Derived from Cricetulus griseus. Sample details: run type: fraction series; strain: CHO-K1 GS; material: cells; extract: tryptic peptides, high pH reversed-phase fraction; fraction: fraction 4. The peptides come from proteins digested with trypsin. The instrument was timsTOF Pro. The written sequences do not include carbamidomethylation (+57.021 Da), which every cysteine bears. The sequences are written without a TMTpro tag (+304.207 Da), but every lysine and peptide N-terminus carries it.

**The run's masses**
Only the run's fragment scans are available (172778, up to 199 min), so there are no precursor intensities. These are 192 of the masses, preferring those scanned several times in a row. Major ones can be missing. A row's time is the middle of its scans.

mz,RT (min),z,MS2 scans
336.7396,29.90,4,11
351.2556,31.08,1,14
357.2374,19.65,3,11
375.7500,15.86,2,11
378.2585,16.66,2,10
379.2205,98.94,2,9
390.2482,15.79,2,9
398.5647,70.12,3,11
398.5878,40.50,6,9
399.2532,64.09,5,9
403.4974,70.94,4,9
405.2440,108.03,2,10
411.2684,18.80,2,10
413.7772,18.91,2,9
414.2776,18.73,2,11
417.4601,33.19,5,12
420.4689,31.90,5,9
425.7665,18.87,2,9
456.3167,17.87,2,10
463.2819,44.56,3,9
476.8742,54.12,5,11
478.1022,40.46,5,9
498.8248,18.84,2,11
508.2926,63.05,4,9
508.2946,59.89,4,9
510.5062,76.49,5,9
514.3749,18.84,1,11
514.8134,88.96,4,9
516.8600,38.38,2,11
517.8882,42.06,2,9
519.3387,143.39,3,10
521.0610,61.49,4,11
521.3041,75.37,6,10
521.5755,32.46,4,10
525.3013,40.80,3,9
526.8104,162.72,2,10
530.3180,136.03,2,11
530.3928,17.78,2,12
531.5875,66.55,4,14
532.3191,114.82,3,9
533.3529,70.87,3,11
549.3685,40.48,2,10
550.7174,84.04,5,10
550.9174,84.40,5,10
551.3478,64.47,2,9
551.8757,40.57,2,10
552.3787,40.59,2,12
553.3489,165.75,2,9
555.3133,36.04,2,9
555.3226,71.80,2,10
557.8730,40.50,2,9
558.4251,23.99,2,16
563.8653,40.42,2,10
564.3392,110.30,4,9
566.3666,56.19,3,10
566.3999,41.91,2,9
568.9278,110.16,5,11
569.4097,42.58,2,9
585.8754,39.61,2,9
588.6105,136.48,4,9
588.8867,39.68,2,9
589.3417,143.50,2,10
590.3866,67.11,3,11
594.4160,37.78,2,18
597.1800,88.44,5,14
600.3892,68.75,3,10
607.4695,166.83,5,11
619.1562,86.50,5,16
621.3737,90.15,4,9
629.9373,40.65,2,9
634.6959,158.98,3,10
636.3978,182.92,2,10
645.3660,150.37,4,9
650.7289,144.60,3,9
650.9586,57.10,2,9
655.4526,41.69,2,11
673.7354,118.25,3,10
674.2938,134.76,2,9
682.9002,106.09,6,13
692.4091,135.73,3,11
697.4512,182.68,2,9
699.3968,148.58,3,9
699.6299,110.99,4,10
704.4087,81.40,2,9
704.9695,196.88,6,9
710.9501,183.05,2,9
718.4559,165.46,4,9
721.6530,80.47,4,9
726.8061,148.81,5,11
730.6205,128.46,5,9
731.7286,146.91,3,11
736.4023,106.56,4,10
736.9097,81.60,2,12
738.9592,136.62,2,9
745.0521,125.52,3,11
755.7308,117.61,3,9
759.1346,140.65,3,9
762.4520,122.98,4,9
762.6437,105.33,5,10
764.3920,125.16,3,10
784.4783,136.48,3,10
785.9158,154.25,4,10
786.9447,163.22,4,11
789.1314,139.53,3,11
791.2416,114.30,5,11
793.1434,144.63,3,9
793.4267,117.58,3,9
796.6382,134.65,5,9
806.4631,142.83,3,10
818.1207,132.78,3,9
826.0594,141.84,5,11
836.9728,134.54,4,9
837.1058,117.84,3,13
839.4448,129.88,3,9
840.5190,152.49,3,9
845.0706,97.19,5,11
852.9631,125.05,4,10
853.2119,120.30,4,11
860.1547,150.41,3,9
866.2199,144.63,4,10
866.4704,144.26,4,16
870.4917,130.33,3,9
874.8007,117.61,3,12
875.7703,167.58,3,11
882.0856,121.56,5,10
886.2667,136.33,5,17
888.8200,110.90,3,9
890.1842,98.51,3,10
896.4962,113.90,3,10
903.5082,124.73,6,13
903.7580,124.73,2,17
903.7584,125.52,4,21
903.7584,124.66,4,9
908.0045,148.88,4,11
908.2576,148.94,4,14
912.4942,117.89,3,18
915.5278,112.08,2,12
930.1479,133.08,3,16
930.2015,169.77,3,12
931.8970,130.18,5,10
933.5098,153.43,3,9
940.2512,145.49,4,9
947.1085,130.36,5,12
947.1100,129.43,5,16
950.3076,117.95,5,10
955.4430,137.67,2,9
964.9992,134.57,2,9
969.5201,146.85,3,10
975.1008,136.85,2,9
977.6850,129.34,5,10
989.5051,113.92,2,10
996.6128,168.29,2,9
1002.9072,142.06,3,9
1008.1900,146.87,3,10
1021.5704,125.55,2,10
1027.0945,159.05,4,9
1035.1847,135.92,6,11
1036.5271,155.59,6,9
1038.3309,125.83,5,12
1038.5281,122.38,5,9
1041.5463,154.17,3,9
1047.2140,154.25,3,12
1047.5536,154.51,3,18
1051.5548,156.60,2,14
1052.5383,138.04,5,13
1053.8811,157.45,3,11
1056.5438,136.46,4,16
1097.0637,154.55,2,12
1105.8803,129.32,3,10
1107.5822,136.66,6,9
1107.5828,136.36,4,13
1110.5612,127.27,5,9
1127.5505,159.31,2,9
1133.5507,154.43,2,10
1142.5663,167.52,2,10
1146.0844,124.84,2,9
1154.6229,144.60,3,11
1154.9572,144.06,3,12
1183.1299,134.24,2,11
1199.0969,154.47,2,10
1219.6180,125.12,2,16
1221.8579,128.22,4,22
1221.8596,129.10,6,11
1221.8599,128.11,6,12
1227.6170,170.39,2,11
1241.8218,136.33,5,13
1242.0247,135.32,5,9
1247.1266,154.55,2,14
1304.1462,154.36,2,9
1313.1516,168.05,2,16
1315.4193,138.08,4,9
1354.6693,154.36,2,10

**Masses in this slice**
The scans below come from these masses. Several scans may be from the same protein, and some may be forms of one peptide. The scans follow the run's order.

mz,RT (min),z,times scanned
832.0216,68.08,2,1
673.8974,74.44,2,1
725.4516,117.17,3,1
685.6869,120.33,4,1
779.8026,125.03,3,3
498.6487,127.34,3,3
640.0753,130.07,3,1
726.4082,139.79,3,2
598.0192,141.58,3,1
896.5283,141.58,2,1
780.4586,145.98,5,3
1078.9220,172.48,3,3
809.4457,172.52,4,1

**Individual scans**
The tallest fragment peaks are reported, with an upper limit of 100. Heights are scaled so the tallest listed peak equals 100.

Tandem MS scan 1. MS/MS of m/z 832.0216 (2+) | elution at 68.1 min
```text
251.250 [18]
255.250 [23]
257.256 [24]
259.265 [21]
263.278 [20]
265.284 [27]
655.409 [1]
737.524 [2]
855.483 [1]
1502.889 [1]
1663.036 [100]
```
Annotated peaks: 1663.036 parent; 737.524 b1; 655.409 y3; 855.483 y5
Leading candidate: KAAEGFK 90%
Source protein: Protein disulfide-isomerase (P4HB, Q8R4U2)

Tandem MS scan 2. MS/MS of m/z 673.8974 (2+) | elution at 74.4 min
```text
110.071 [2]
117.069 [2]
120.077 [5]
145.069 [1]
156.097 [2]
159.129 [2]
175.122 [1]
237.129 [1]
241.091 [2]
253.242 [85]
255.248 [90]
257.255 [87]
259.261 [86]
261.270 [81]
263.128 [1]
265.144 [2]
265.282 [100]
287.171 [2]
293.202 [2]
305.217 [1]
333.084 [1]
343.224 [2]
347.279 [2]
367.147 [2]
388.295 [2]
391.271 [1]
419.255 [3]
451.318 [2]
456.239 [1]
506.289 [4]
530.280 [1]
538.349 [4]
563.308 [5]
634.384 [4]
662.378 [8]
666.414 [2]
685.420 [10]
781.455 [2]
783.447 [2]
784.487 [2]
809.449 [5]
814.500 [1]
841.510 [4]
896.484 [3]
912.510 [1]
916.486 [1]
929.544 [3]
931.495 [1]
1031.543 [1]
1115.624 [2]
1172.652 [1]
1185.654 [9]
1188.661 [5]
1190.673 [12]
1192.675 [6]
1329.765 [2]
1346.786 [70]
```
Annotated peaks: 1346.786 parent; 685.420 y3; 662.378 b4; 809.449 b5; 563.308 b3; 841.510 y5; 538.349 y2; 506.289 b2; 634.384 a4; 896.484 b6; 419.255 b1; 451.318 y1; 784.487 y4; 781.455 a5
Leading candidate: NSGVFSK 85%
Source protein: Protein disulfide-isomerase (P4HB, Q8R4U2)

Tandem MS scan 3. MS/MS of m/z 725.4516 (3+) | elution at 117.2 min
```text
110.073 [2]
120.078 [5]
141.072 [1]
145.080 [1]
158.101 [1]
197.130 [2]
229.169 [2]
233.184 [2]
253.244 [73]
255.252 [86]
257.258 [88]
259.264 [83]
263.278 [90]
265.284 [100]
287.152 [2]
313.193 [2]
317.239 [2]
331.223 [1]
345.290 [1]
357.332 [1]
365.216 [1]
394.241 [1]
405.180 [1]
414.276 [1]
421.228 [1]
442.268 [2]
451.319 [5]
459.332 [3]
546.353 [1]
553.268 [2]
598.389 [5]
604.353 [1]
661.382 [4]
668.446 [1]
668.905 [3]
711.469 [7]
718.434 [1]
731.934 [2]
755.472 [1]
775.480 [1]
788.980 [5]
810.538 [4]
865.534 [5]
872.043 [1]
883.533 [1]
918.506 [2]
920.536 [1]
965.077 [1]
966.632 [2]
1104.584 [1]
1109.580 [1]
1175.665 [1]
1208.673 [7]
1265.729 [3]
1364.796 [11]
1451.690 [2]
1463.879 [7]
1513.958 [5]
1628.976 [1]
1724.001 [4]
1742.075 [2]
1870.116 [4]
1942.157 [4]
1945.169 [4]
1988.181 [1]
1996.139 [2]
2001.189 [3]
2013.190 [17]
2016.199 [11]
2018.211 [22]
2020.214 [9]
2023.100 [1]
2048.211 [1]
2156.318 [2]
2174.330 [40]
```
Annotated peaks: 2174.330 parent; 1364.796 b7; 1463.879 b8; 711.469 y3; 1513.958 y8; 598.389 y2; 451.319 y1; 788.980 b9^2; 120.078 immonium F; 1724.001 b10; 661.382 b3; 810.538 y4; 1265.729 b6; 1742.075 y10; 966.632 y6; 1628.976 y9; 546.353 b2
Leading candidate: QLDKDGVVLFK 90%
Source protein: Protein disulfide-isomerase (P4HB, Q8R4U2)

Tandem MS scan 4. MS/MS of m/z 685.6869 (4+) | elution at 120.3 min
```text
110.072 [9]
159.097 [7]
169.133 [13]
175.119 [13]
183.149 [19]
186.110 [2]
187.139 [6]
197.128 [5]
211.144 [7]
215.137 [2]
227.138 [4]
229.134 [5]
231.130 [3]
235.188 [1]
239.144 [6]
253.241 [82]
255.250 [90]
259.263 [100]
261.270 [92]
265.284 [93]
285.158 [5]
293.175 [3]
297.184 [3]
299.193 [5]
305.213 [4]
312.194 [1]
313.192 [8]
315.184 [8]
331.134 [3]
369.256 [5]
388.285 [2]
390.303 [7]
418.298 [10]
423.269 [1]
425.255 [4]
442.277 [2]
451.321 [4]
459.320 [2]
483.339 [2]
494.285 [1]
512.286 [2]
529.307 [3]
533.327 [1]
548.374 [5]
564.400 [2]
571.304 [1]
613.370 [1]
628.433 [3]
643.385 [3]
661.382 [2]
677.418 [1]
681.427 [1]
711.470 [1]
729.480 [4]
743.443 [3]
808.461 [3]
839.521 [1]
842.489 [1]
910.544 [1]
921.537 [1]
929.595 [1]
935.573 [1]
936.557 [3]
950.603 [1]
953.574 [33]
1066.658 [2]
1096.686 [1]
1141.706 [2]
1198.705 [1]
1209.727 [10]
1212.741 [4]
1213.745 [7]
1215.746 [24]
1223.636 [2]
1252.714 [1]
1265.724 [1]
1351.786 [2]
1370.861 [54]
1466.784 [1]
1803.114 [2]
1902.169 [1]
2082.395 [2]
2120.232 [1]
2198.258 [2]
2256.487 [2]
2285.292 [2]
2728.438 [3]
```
Annotated peaks: 418.298 b1; 110.072 immonium H; 390.303 a1; 548.374 y2; 305.213 intact tag; 451.321 y1; 808.461 b5; 677.418 b7^2; 921.537 b6
Leading candidate: IFGGEIKTHILLFLPK selected as M+1 40%
Source protein: Protein disulfide-isomerase (P4HB, Q8R4U2), if the peptide is right

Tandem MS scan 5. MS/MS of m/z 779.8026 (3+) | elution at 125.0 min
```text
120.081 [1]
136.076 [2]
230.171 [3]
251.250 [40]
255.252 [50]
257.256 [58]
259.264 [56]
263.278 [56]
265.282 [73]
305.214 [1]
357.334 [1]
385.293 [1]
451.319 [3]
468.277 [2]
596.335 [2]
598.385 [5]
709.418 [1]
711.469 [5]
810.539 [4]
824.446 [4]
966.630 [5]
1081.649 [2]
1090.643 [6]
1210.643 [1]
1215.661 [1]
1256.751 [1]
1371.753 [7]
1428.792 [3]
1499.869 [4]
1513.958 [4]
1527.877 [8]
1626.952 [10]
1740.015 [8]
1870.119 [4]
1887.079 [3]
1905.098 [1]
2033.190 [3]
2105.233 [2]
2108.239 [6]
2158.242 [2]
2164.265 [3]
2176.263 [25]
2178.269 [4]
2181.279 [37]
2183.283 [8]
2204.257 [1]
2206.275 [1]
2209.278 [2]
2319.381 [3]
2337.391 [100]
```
Compared with scan 3, this peptide measures about 163.05 Da heavier. Recurring here: that scan's y1, y2, y3, y4, y6 and y8. Shifted by that mass: that scan's b2 to 709.418 (b3 here), b3 to 824.446 (b4 here), b6 to 1428.792 (b7 here), b7 to 1527.877 (b8 here), b10 to 1887.079 (b11 here).
Annotated peaks: 2337.391 parent; 1527.877 b8; 1740.015 b10; 966.630 y6; 711.469 y3; 598.385 y2; 810.539 y4; 1513.958 y8; 824.446 b4; 1870.119 y11; 1499.869 a8; 1887.079 b11; 1428.792 b7; 451.319 y1; 1081.649 y7; 136.076 immonium Y; 596.335 b2; 468.277 b1; 1256.751 b5; 305.214 intact tag; 709.418 b3; 120.081 immonium F
Leading candidate: YQLDKDGVVLFK 90%
Source protein: Protein disulfide-isomerase (P4HB, Q8R4U2)

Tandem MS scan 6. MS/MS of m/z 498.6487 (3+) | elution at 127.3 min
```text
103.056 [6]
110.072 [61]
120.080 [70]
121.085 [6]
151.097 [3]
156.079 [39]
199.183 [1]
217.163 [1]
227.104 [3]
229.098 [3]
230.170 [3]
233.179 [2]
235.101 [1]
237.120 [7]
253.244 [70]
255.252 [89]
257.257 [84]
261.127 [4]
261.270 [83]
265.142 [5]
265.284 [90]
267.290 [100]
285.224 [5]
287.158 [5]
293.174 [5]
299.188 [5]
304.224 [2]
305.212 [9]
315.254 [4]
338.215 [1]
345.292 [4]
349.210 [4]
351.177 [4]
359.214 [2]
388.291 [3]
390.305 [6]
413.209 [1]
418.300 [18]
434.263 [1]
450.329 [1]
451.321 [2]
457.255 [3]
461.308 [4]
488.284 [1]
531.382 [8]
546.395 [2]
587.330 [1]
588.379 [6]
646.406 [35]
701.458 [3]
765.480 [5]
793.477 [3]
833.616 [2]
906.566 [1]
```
Annotated peaks: 120.080 immonium F; 110.072 immonium H; 156.079 y1; 646.406 b3; 418.300 b1; 305.212 intact tag; 531.382 b2; 588.379 y2; 390.305 a1; 121.085 immonium F iso1; 765.480 a4; 793.477 b4; 701.458 y3; 906.566 b5
Leading candidate: LLDFIKH 98%
Source protein: Protein disulfide-isomerase (P4HB, Q8R4U2)

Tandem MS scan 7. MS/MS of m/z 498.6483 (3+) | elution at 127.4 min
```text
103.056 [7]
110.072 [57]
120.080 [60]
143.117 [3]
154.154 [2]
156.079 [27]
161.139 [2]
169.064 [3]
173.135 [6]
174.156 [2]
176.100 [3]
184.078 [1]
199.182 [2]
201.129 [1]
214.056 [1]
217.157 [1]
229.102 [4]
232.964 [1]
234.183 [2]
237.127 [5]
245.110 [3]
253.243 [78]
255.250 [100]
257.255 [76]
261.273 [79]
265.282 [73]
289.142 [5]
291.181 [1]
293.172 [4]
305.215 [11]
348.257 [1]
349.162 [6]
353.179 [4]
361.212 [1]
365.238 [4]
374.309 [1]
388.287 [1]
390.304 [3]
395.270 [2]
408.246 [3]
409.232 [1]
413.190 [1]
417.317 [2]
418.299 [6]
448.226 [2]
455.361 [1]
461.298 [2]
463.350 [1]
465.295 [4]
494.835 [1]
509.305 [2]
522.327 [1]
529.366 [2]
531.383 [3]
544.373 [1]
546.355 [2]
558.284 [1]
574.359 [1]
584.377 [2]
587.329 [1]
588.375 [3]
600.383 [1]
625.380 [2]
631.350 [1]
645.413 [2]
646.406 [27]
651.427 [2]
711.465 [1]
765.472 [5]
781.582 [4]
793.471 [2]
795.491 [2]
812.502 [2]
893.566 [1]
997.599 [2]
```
The same precursor as scan 6 and at about the same time. Recurring here: that scan's b1, b2, b3, b4, y1 and y2.
Annotated peaks: 120.080 immonium F; 110.072 immonium H; 646.406 b3; 156.079 y1; 305.215 intact tag; 418.299 b1; 531.383 b2; 390.304 a1; 588.375 y2; 793.471 b4
Leading candidate: LLDFIKH 65%
Source protein: Protein disulfide-isomerase (P4HB, Q8R4U2), if the peptide is right

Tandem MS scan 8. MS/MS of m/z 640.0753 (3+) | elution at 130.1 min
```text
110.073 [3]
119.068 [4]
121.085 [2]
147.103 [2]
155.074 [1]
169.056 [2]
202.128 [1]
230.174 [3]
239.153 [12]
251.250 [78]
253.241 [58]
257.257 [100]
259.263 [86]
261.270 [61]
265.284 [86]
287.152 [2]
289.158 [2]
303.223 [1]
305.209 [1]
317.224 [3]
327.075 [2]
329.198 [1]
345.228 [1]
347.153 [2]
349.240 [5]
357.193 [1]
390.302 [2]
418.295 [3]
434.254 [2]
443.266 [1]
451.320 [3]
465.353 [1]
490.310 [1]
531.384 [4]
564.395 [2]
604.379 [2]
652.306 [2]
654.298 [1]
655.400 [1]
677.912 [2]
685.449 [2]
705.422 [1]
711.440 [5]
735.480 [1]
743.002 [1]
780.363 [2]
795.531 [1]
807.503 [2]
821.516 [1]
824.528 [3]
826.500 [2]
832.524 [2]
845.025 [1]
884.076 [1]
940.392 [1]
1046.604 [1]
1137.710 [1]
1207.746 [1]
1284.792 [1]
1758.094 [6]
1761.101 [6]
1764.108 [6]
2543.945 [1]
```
Annotated peaks: 451.320 y1; 826.500 y4; 604.379 b5^2; 434.254 b1; 564.395 y2; 677.912 b6^2; 743.002 y7^2; 1207.746 b5
Leading candidate: EKLLDFIK 90%
Source protein: Protein disulfide-isomerase (P4HB, Q8R4U2)

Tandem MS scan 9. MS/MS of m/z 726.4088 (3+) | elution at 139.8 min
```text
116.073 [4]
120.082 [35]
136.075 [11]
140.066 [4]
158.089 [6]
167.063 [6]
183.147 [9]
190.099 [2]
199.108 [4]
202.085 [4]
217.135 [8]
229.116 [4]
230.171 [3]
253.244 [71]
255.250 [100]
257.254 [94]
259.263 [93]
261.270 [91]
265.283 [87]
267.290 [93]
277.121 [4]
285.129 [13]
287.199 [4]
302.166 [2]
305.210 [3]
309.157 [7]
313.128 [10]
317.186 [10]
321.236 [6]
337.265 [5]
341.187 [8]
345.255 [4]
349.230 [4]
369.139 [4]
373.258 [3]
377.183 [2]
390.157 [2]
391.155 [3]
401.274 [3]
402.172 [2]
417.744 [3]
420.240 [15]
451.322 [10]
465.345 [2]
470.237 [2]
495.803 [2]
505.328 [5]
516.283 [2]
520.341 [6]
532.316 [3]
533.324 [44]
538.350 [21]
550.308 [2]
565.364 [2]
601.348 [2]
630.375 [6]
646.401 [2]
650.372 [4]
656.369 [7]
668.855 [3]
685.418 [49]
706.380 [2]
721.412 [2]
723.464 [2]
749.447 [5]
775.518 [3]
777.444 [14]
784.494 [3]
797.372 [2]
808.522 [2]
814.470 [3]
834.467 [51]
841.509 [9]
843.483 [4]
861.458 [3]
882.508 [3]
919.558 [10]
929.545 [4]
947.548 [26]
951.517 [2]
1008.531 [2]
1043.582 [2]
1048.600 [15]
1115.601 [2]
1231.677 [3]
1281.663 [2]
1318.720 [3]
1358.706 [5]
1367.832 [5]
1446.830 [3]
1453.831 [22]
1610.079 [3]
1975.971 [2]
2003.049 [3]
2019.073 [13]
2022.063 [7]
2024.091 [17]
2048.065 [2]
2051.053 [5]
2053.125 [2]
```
Against scan 2, the neutral mass is about 830.42 Da heavier. The peaks in common include that scan's y1, y2, y3, y4 and y5.
Annotated peaks: 834.467 b5; 685.418 y3; 533.324 b2; 120.082 immonium F; 947.548 b6; 538.350 y2; 1048.600 b7; 420.240 b1; 777.444 b4; 919.558 a6; 451.322 y1; 841.509 y5; 520.341 y2-H2O; 630.375 b3; 749.447 a4; 505.328 a2; 929.545 b6-H2O; 784.494 y4; 516.283 int PFGIT
Leading candidate: DIPFGITSNSGVFSK 99%
Source protein: Protein disulfide-isomerase (P4HB, Q8R4U2)

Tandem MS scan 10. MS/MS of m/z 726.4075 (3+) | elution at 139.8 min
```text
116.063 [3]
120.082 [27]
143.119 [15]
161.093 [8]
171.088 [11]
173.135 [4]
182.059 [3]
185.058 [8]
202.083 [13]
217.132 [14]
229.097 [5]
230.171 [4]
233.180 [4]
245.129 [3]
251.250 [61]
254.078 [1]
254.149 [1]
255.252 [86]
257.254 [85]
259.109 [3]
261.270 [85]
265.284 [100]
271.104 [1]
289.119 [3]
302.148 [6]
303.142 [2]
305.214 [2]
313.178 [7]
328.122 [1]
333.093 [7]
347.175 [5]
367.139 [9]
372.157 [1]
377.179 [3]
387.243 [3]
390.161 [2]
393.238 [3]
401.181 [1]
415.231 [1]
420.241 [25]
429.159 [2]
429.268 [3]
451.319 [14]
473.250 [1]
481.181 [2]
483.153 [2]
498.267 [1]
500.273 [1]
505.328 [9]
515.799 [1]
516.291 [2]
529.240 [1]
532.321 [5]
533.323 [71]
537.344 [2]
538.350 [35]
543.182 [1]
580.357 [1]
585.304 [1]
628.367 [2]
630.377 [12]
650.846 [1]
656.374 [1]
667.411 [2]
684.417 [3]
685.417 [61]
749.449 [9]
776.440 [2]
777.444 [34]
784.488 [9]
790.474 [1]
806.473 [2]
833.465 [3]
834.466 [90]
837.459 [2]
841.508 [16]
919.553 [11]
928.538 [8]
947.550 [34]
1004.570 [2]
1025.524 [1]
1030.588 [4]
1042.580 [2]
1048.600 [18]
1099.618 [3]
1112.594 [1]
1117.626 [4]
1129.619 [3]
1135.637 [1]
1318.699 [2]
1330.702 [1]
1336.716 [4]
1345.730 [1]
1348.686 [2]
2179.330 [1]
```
Same precursor as scan 9 and at about the same time. Shared peaks include that scan's b5, b6, b7, y1, y2, y3, y4 and y5.
Annotated peaks: 834.466 b5; 533.323 b2; 685.417 y3; 538.350 y2; 947.550 b6; 777.444 b4; 120.082 immonium F; 420.241 b1; 1048.600 b7; 841.508 y5; 217.132 int PF-CO; 451.319 y1; 202.083 int SN; 630.377 b3; 919.553 a6; 749.449 a4; 505.328 a2; 784.488 y4; 928.538 y6; 302.148 int PFG; 1117.626 b8-H2O; 1336.716 b10; 1030.588 b7-H2O; 245.129 int PF; 1129.619 y8; 1042.580 y7; 806.473 a5; 1318.699 b10-H2O; 390.161 int TSNS; 305.214 intact tag; 667.411 y3-H2O; 1112.594 y8-NH3; 415.231 int IPFG; 1135.637 b8
Leading candidate: DIPFGITSNSGVFSK 99%
Source protein: Protein disulfide-isomerase (P4HB, Q8R4U2)

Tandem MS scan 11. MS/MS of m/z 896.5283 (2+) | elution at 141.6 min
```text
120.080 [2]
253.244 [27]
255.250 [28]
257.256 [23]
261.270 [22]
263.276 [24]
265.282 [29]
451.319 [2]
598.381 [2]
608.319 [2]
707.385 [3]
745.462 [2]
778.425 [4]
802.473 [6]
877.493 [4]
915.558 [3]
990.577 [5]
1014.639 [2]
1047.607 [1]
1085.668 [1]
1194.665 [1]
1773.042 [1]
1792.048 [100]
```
Annotated peaks: 1792.048 parent; 802.473 y4; 990.577 b7; 778.425 b5; 877.493 b6; 915.558 y5; 707.385 b4; 120.080 immonium F; 745.462 y3; 608.319 b3; 451.319 y1; 598.381 y2; 1014.639 y6; 1047.607 b8; 1194.665 b9; 1085.668 y7
Leading candidate: SSEVAVIGFFK 90%
Source protein: Protein disulfide-isomerase (P4HB, Q8R4U2)

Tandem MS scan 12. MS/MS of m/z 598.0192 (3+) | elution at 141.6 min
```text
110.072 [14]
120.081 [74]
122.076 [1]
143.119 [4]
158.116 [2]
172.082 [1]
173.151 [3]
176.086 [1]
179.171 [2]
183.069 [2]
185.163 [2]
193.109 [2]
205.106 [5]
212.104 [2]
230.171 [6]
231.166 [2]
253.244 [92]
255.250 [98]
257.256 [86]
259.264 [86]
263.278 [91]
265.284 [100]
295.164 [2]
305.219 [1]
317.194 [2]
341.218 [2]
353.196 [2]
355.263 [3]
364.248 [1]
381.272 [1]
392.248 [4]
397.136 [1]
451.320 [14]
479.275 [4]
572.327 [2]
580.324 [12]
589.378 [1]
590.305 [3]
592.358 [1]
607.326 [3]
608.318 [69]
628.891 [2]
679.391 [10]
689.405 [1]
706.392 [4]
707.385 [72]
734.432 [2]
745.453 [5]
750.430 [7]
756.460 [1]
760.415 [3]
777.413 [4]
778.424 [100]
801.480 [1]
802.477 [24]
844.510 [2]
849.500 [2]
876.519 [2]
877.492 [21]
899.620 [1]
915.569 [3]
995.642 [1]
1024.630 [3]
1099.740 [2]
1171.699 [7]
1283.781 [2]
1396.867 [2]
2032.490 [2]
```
Same neutral mass as scan 11, at another charge and at about the same time. Shared peaks include scan 11's b3, b4, b5, b6, y1, y3, y4 and y5.
Annotated peaks: 778.424 b5; 120.081 immonium F; 707.385 b4; 608.318 b3; 802.477 y4; 877.492 b6; 451.320 y1; 580.324 a3; 679.391 a4; 750.430 a5; 745.453 y3; 479.275 b2; 392.248 b1; 760.415 b5-H2O; 915.569 y5; 590.305 b3-H2O; 341.218 int AVIG; 849.500 a6; 364.248 a1
Leading candidate: SSEVAVIGFFK 99%
Source protein: Protein disulfide-isomerase (P4HB, Q8R4U2)

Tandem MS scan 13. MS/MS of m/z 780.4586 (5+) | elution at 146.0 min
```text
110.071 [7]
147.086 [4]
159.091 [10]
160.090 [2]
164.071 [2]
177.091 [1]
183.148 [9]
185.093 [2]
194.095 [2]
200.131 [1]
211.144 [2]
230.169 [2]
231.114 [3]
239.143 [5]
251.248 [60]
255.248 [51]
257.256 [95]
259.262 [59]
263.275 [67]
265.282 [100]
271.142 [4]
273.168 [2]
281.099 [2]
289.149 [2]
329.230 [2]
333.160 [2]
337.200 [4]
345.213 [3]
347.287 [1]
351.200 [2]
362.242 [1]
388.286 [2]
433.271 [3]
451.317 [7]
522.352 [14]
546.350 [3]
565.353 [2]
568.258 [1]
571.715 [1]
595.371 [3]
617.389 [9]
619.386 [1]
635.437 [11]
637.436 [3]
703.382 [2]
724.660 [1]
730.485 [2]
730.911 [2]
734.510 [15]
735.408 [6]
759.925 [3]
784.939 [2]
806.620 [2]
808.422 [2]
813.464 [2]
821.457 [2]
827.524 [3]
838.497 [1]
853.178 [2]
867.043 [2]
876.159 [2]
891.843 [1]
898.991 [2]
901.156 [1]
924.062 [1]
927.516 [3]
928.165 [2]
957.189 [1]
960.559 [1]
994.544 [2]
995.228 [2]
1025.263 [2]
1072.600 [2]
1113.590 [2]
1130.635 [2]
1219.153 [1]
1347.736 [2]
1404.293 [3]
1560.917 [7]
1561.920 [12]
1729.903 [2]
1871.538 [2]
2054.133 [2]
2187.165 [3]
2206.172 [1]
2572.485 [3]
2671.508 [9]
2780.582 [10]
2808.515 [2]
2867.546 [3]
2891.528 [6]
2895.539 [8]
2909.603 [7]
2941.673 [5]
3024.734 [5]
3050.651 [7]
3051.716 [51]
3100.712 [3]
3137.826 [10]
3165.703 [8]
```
Annotated peaks: 734.510 y4; 522.352 y2; 1561.920 b8 iso1; 635.437 y3; 159.091 immonium W; 2671.508 b15; 617.389 b3; 451.317 y1; 110.071 immonium H; 1560.917 b8; 433.271 b1; 546.350 b2; 827.524 b5; 960.559 y11-H2O^2
Leading candidate: QLAPIWDKLGETYKDHENIVIAK 99%
Source protein: a variant or close relative of Protein disulfide-isomerase (P4HB, Q8R4U2)

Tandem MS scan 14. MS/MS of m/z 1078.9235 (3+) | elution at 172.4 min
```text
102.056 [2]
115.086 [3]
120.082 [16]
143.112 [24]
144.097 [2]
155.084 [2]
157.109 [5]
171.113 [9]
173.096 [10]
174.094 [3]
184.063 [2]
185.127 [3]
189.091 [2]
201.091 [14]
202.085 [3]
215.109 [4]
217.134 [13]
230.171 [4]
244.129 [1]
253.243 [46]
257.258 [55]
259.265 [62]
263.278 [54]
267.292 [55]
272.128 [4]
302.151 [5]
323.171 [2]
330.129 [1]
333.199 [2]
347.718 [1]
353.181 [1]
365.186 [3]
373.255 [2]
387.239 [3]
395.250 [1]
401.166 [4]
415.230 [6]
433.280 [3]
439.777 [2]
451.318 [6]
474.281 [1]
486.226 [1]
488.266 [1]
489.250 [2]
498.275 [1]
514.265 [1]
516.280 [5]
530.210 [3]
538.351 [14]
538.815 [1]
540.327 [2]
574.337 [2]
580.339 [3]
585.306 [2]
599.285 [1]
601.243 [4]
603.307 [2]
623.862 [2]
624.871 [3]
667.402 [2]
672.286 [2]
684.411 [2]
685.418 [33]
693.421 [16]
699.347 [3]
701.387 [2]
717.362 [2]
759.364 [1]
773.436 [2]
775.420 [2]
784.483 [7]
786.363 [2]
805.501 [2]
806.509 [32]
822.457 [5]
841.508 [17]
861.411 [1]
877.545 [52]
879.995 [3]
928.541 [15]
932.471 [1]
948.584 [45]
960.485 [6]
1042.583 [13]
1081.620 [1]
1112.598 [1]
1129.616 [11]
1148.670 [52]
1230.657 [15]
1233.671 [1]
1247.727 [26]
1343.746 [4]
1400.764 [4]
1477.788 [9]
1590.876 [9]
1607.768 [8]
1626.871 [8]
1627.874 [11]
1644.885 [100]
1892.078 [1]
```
Against scan 9, the neutral mass is about 1057.54 Da heavier. The peaks in common include that scan's y1, y2, y3, y4 and y5. Shifted by that mass: that scan's b1 to 1477.788 (b11 here), b2 to 1590.876 (b12 here).
Annotated peaks: 1644.885 y13; 1148.670 b8; 877.545 b5; 948.584 b6; 685.418 y3; 806.509 b4; 1247.727 b9; 841.508 y5; 120.082 immonium F; 693.421 b3; 928.541 y6; 1230.657 y9; 538.351 y2; 1042.583 y7; 1627.874 y13-NH3; 1129.616 y8; 171.113 int AV; 1590.876 b12; 1477.788 b11; 1626.871 y13-H2O; 784.483 y4; 415.230 int IPFG; 451.318 y1; 516.280 int PFGIT; 302.151 int PFG; 1400.764 y11; 401.166 int AVDD; 1343.746 y10; 185.127 int LA; 580.339 b2; 102.056 immonium E; 667.402 y3-H2O; 330.129 int VDD; 1112.598 y8-NH3; 244.129 int SGV
Leading candidate: QFLLAAEAVDDIPFGITSNSGVFSK 99%
Source protein: Protein disulfide-isomerase (P4HB, Q8R4U2)

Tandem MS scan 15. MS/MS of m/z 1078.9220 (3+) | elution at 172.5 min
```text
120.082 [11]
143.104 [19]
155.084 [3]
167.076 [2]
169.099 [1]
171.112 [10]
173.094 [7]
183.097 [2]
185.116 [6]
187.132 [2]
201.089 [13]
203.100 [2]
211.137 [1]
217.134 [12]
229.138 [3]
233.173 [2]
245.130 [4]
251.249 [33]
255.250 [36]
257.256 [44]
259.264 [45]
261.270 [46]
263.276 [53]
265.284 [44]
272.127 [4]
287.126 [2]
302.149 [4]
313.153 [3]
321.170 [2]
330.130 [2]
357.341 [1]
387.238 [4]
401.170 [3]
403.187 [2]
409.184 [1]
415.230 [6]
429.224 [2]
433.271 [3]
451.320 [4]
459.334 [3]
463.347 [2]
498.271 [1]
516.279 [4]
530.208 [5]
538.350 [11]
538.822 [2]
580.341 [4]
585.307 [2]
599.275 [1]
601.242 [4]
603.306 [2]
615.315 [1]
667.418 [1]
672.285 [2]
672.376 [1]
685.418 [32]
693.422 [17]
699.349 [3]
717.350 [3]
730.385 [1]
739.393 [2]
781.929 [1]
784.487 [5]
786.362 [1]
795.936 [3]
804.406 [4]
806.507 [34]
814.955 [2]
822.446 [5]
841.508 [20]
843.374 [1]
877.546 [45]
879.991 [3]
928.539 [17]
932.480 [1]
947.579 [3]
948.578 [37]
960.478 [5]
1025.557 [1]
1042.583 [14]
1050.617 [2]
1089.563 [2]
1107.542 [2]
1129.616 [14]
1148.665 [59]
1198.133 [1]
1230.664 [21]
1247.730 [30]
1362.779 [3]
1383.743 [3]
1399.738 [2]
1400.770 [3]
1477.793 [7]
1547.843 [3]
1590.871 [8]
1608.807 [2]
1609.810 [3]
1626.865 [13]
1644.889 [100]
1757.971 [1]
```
Same precursor as scan 14 and at about the same time. Shared peaks include scan 14's y4, y5, y6, y7, y8, y9, y11 and y13.
Annotated peaks: 1644.889 y13; 1148.665 b8; 877.546 b5; 948.578 b6; 806.507 b4; 685.418 y3; 1247.730 b9; 1230.664 y9; 841.508 y5; 693.422 b3; 928.539 y6; 1129.616 y8; 1042.583 y7; 1626.865 y13-H2O; 217.134 int PF-CO; 538.350 y2; 120.082 immonium F; 171.112 int AV; 1590.871 b12; 1477.793 b11; 415.230 int IPFG; 784.487 y4; 302.149 int PFG; 451.320 y1; 580.341 b2; 516.279 int PFGIT; 245.130 int PF; 1400.770 y11; 1547.843 y12; 433.271 b1; 1383.743 y11-NH3; 330.130 int VDD; 1757.971 y14; 1025.557 y7-NH3; 672.376 y10^2
Leading candidate: QFLLAAEAVDDIPFGITSNSGVFSK 99%
Source protein: Protein disulfide-isomerase (P4HB, Q8R4U2)

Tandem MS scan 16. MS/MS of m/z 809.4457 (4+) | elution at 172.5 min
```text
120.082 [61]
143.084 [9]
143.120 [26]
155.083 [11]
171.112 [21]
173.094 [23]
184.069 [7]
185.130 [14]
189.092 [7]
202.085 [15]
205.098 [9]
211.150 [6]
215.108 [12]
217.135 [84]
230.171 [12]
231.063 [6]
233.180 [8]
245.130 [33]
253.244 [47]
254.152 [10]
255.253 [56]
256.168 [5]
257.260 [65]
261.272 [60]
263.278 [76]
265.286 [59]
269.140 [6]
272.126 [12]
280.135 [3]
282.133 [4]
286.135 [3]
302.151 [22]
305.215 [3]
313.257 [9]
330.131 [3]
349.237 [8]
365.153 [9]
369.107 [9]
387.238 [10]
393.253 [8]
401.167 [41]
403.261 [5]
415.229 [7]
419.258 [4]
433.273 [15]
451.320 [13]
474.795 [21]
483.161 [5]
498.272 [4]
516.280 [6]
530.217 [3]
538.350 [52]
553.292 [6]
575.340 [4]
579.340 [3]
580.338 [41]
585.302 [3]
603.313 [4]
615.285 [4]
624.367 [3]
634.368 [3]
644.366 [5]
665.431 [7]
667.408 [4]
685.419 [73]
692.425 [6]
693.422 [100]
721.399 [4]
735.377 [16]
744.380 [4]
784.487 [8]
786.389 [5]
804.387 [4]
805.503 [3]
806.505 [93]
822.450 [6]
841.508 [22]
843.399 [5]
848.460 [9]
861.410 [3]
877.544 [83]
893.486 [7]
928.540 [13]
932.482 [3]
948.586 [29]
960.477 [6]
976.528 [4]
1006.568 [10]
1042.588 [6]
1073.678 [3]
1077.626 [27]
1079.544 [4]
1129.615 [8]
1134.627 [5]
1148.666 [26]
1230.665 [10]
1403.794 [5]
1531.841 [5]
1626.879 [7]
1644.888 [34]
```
Same neutral mass as scan 14, at another charge and at about the same time. The peaks in common include that scan's y3, y4, y5, y6, y7, y8, y9 and y13.
Annotated peaks: 693.422 b3; 806.505 b4; 217.135 int PF-CO; 877.544 b5; 685.419 y3; 120.082 immonium F; 538.350 y2; 580.338 b2; 401.167 int AVDD; 1644.888 y13; 245.130 int PF; 948.586 b6; 1077.626 b7; 1148.666 b8; 841.508 y5; 302.151 int PFG; 171.112 int AV; 433.273 b1; 185.130 int LA; 451.320 y1; 928.540 y6; 272.126 int AAE; 1230.665 y9; 205.098 int FG; 784.487 y4; 1129.615 y8; 1626.879 y13-H2O; 665.431 a3; 1042.588 y7; 231.063 int DD; 516.280 int PFGIT; 667.408 y3-H2O; 603.313 int PFGITS; 330.131 int VDD; 305.215 intact tag
Leading candidate: QFLLAAEAVDDIPFGITSNSGVFSK 99%
Source protein: Protein disulfide-isomerase (P4HB, Q8R4U2)

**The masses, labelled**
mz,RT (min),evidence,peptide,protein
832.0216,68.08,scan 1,KAAEGFK,P4HB
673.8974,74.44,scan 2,NSGVFSK,P4HB
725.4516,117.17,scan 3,QLDKDGVVLFK,P4HB
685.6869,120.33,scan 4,IFGGEIKTHILLFLPK selected as M+1 (only a guess),"P4HB, if the peptide is right"
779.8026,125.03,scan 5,YQLDKDGVVLFK,P4HB
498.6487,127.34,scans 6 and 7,LLDFIKH,P4HB
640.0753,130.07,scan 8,EKLLDFIK,P4HB
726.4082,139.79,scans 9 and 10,DIPFGITSNSGVFSK,P4HB
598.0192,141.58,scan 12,SSEVAVIGFFK,P4HB
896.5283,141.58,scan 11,SSEVAVIGFFK,P4HB
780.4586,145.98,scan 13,QLAPIWDKLGETYKDHENIVIAK,a variant or close relative of P4HB
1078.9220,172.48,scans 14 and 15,QFLLAAEAVDDIPFGITSNSGVFSK,P4HB
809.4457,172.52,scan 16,QFLLAAEAVDDIPFGITSNSGVFSK,P4HB

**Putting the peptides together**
- Scans 1, 2, 3, 5, 6, 8, 9, 10, 11, 12, 13, 14, 15 and 16: 10 peptides of Protein disulfide-isomerase (P4HB, Q8R4U2) or of its close relatives. Scans 4 and 7 may belong here too.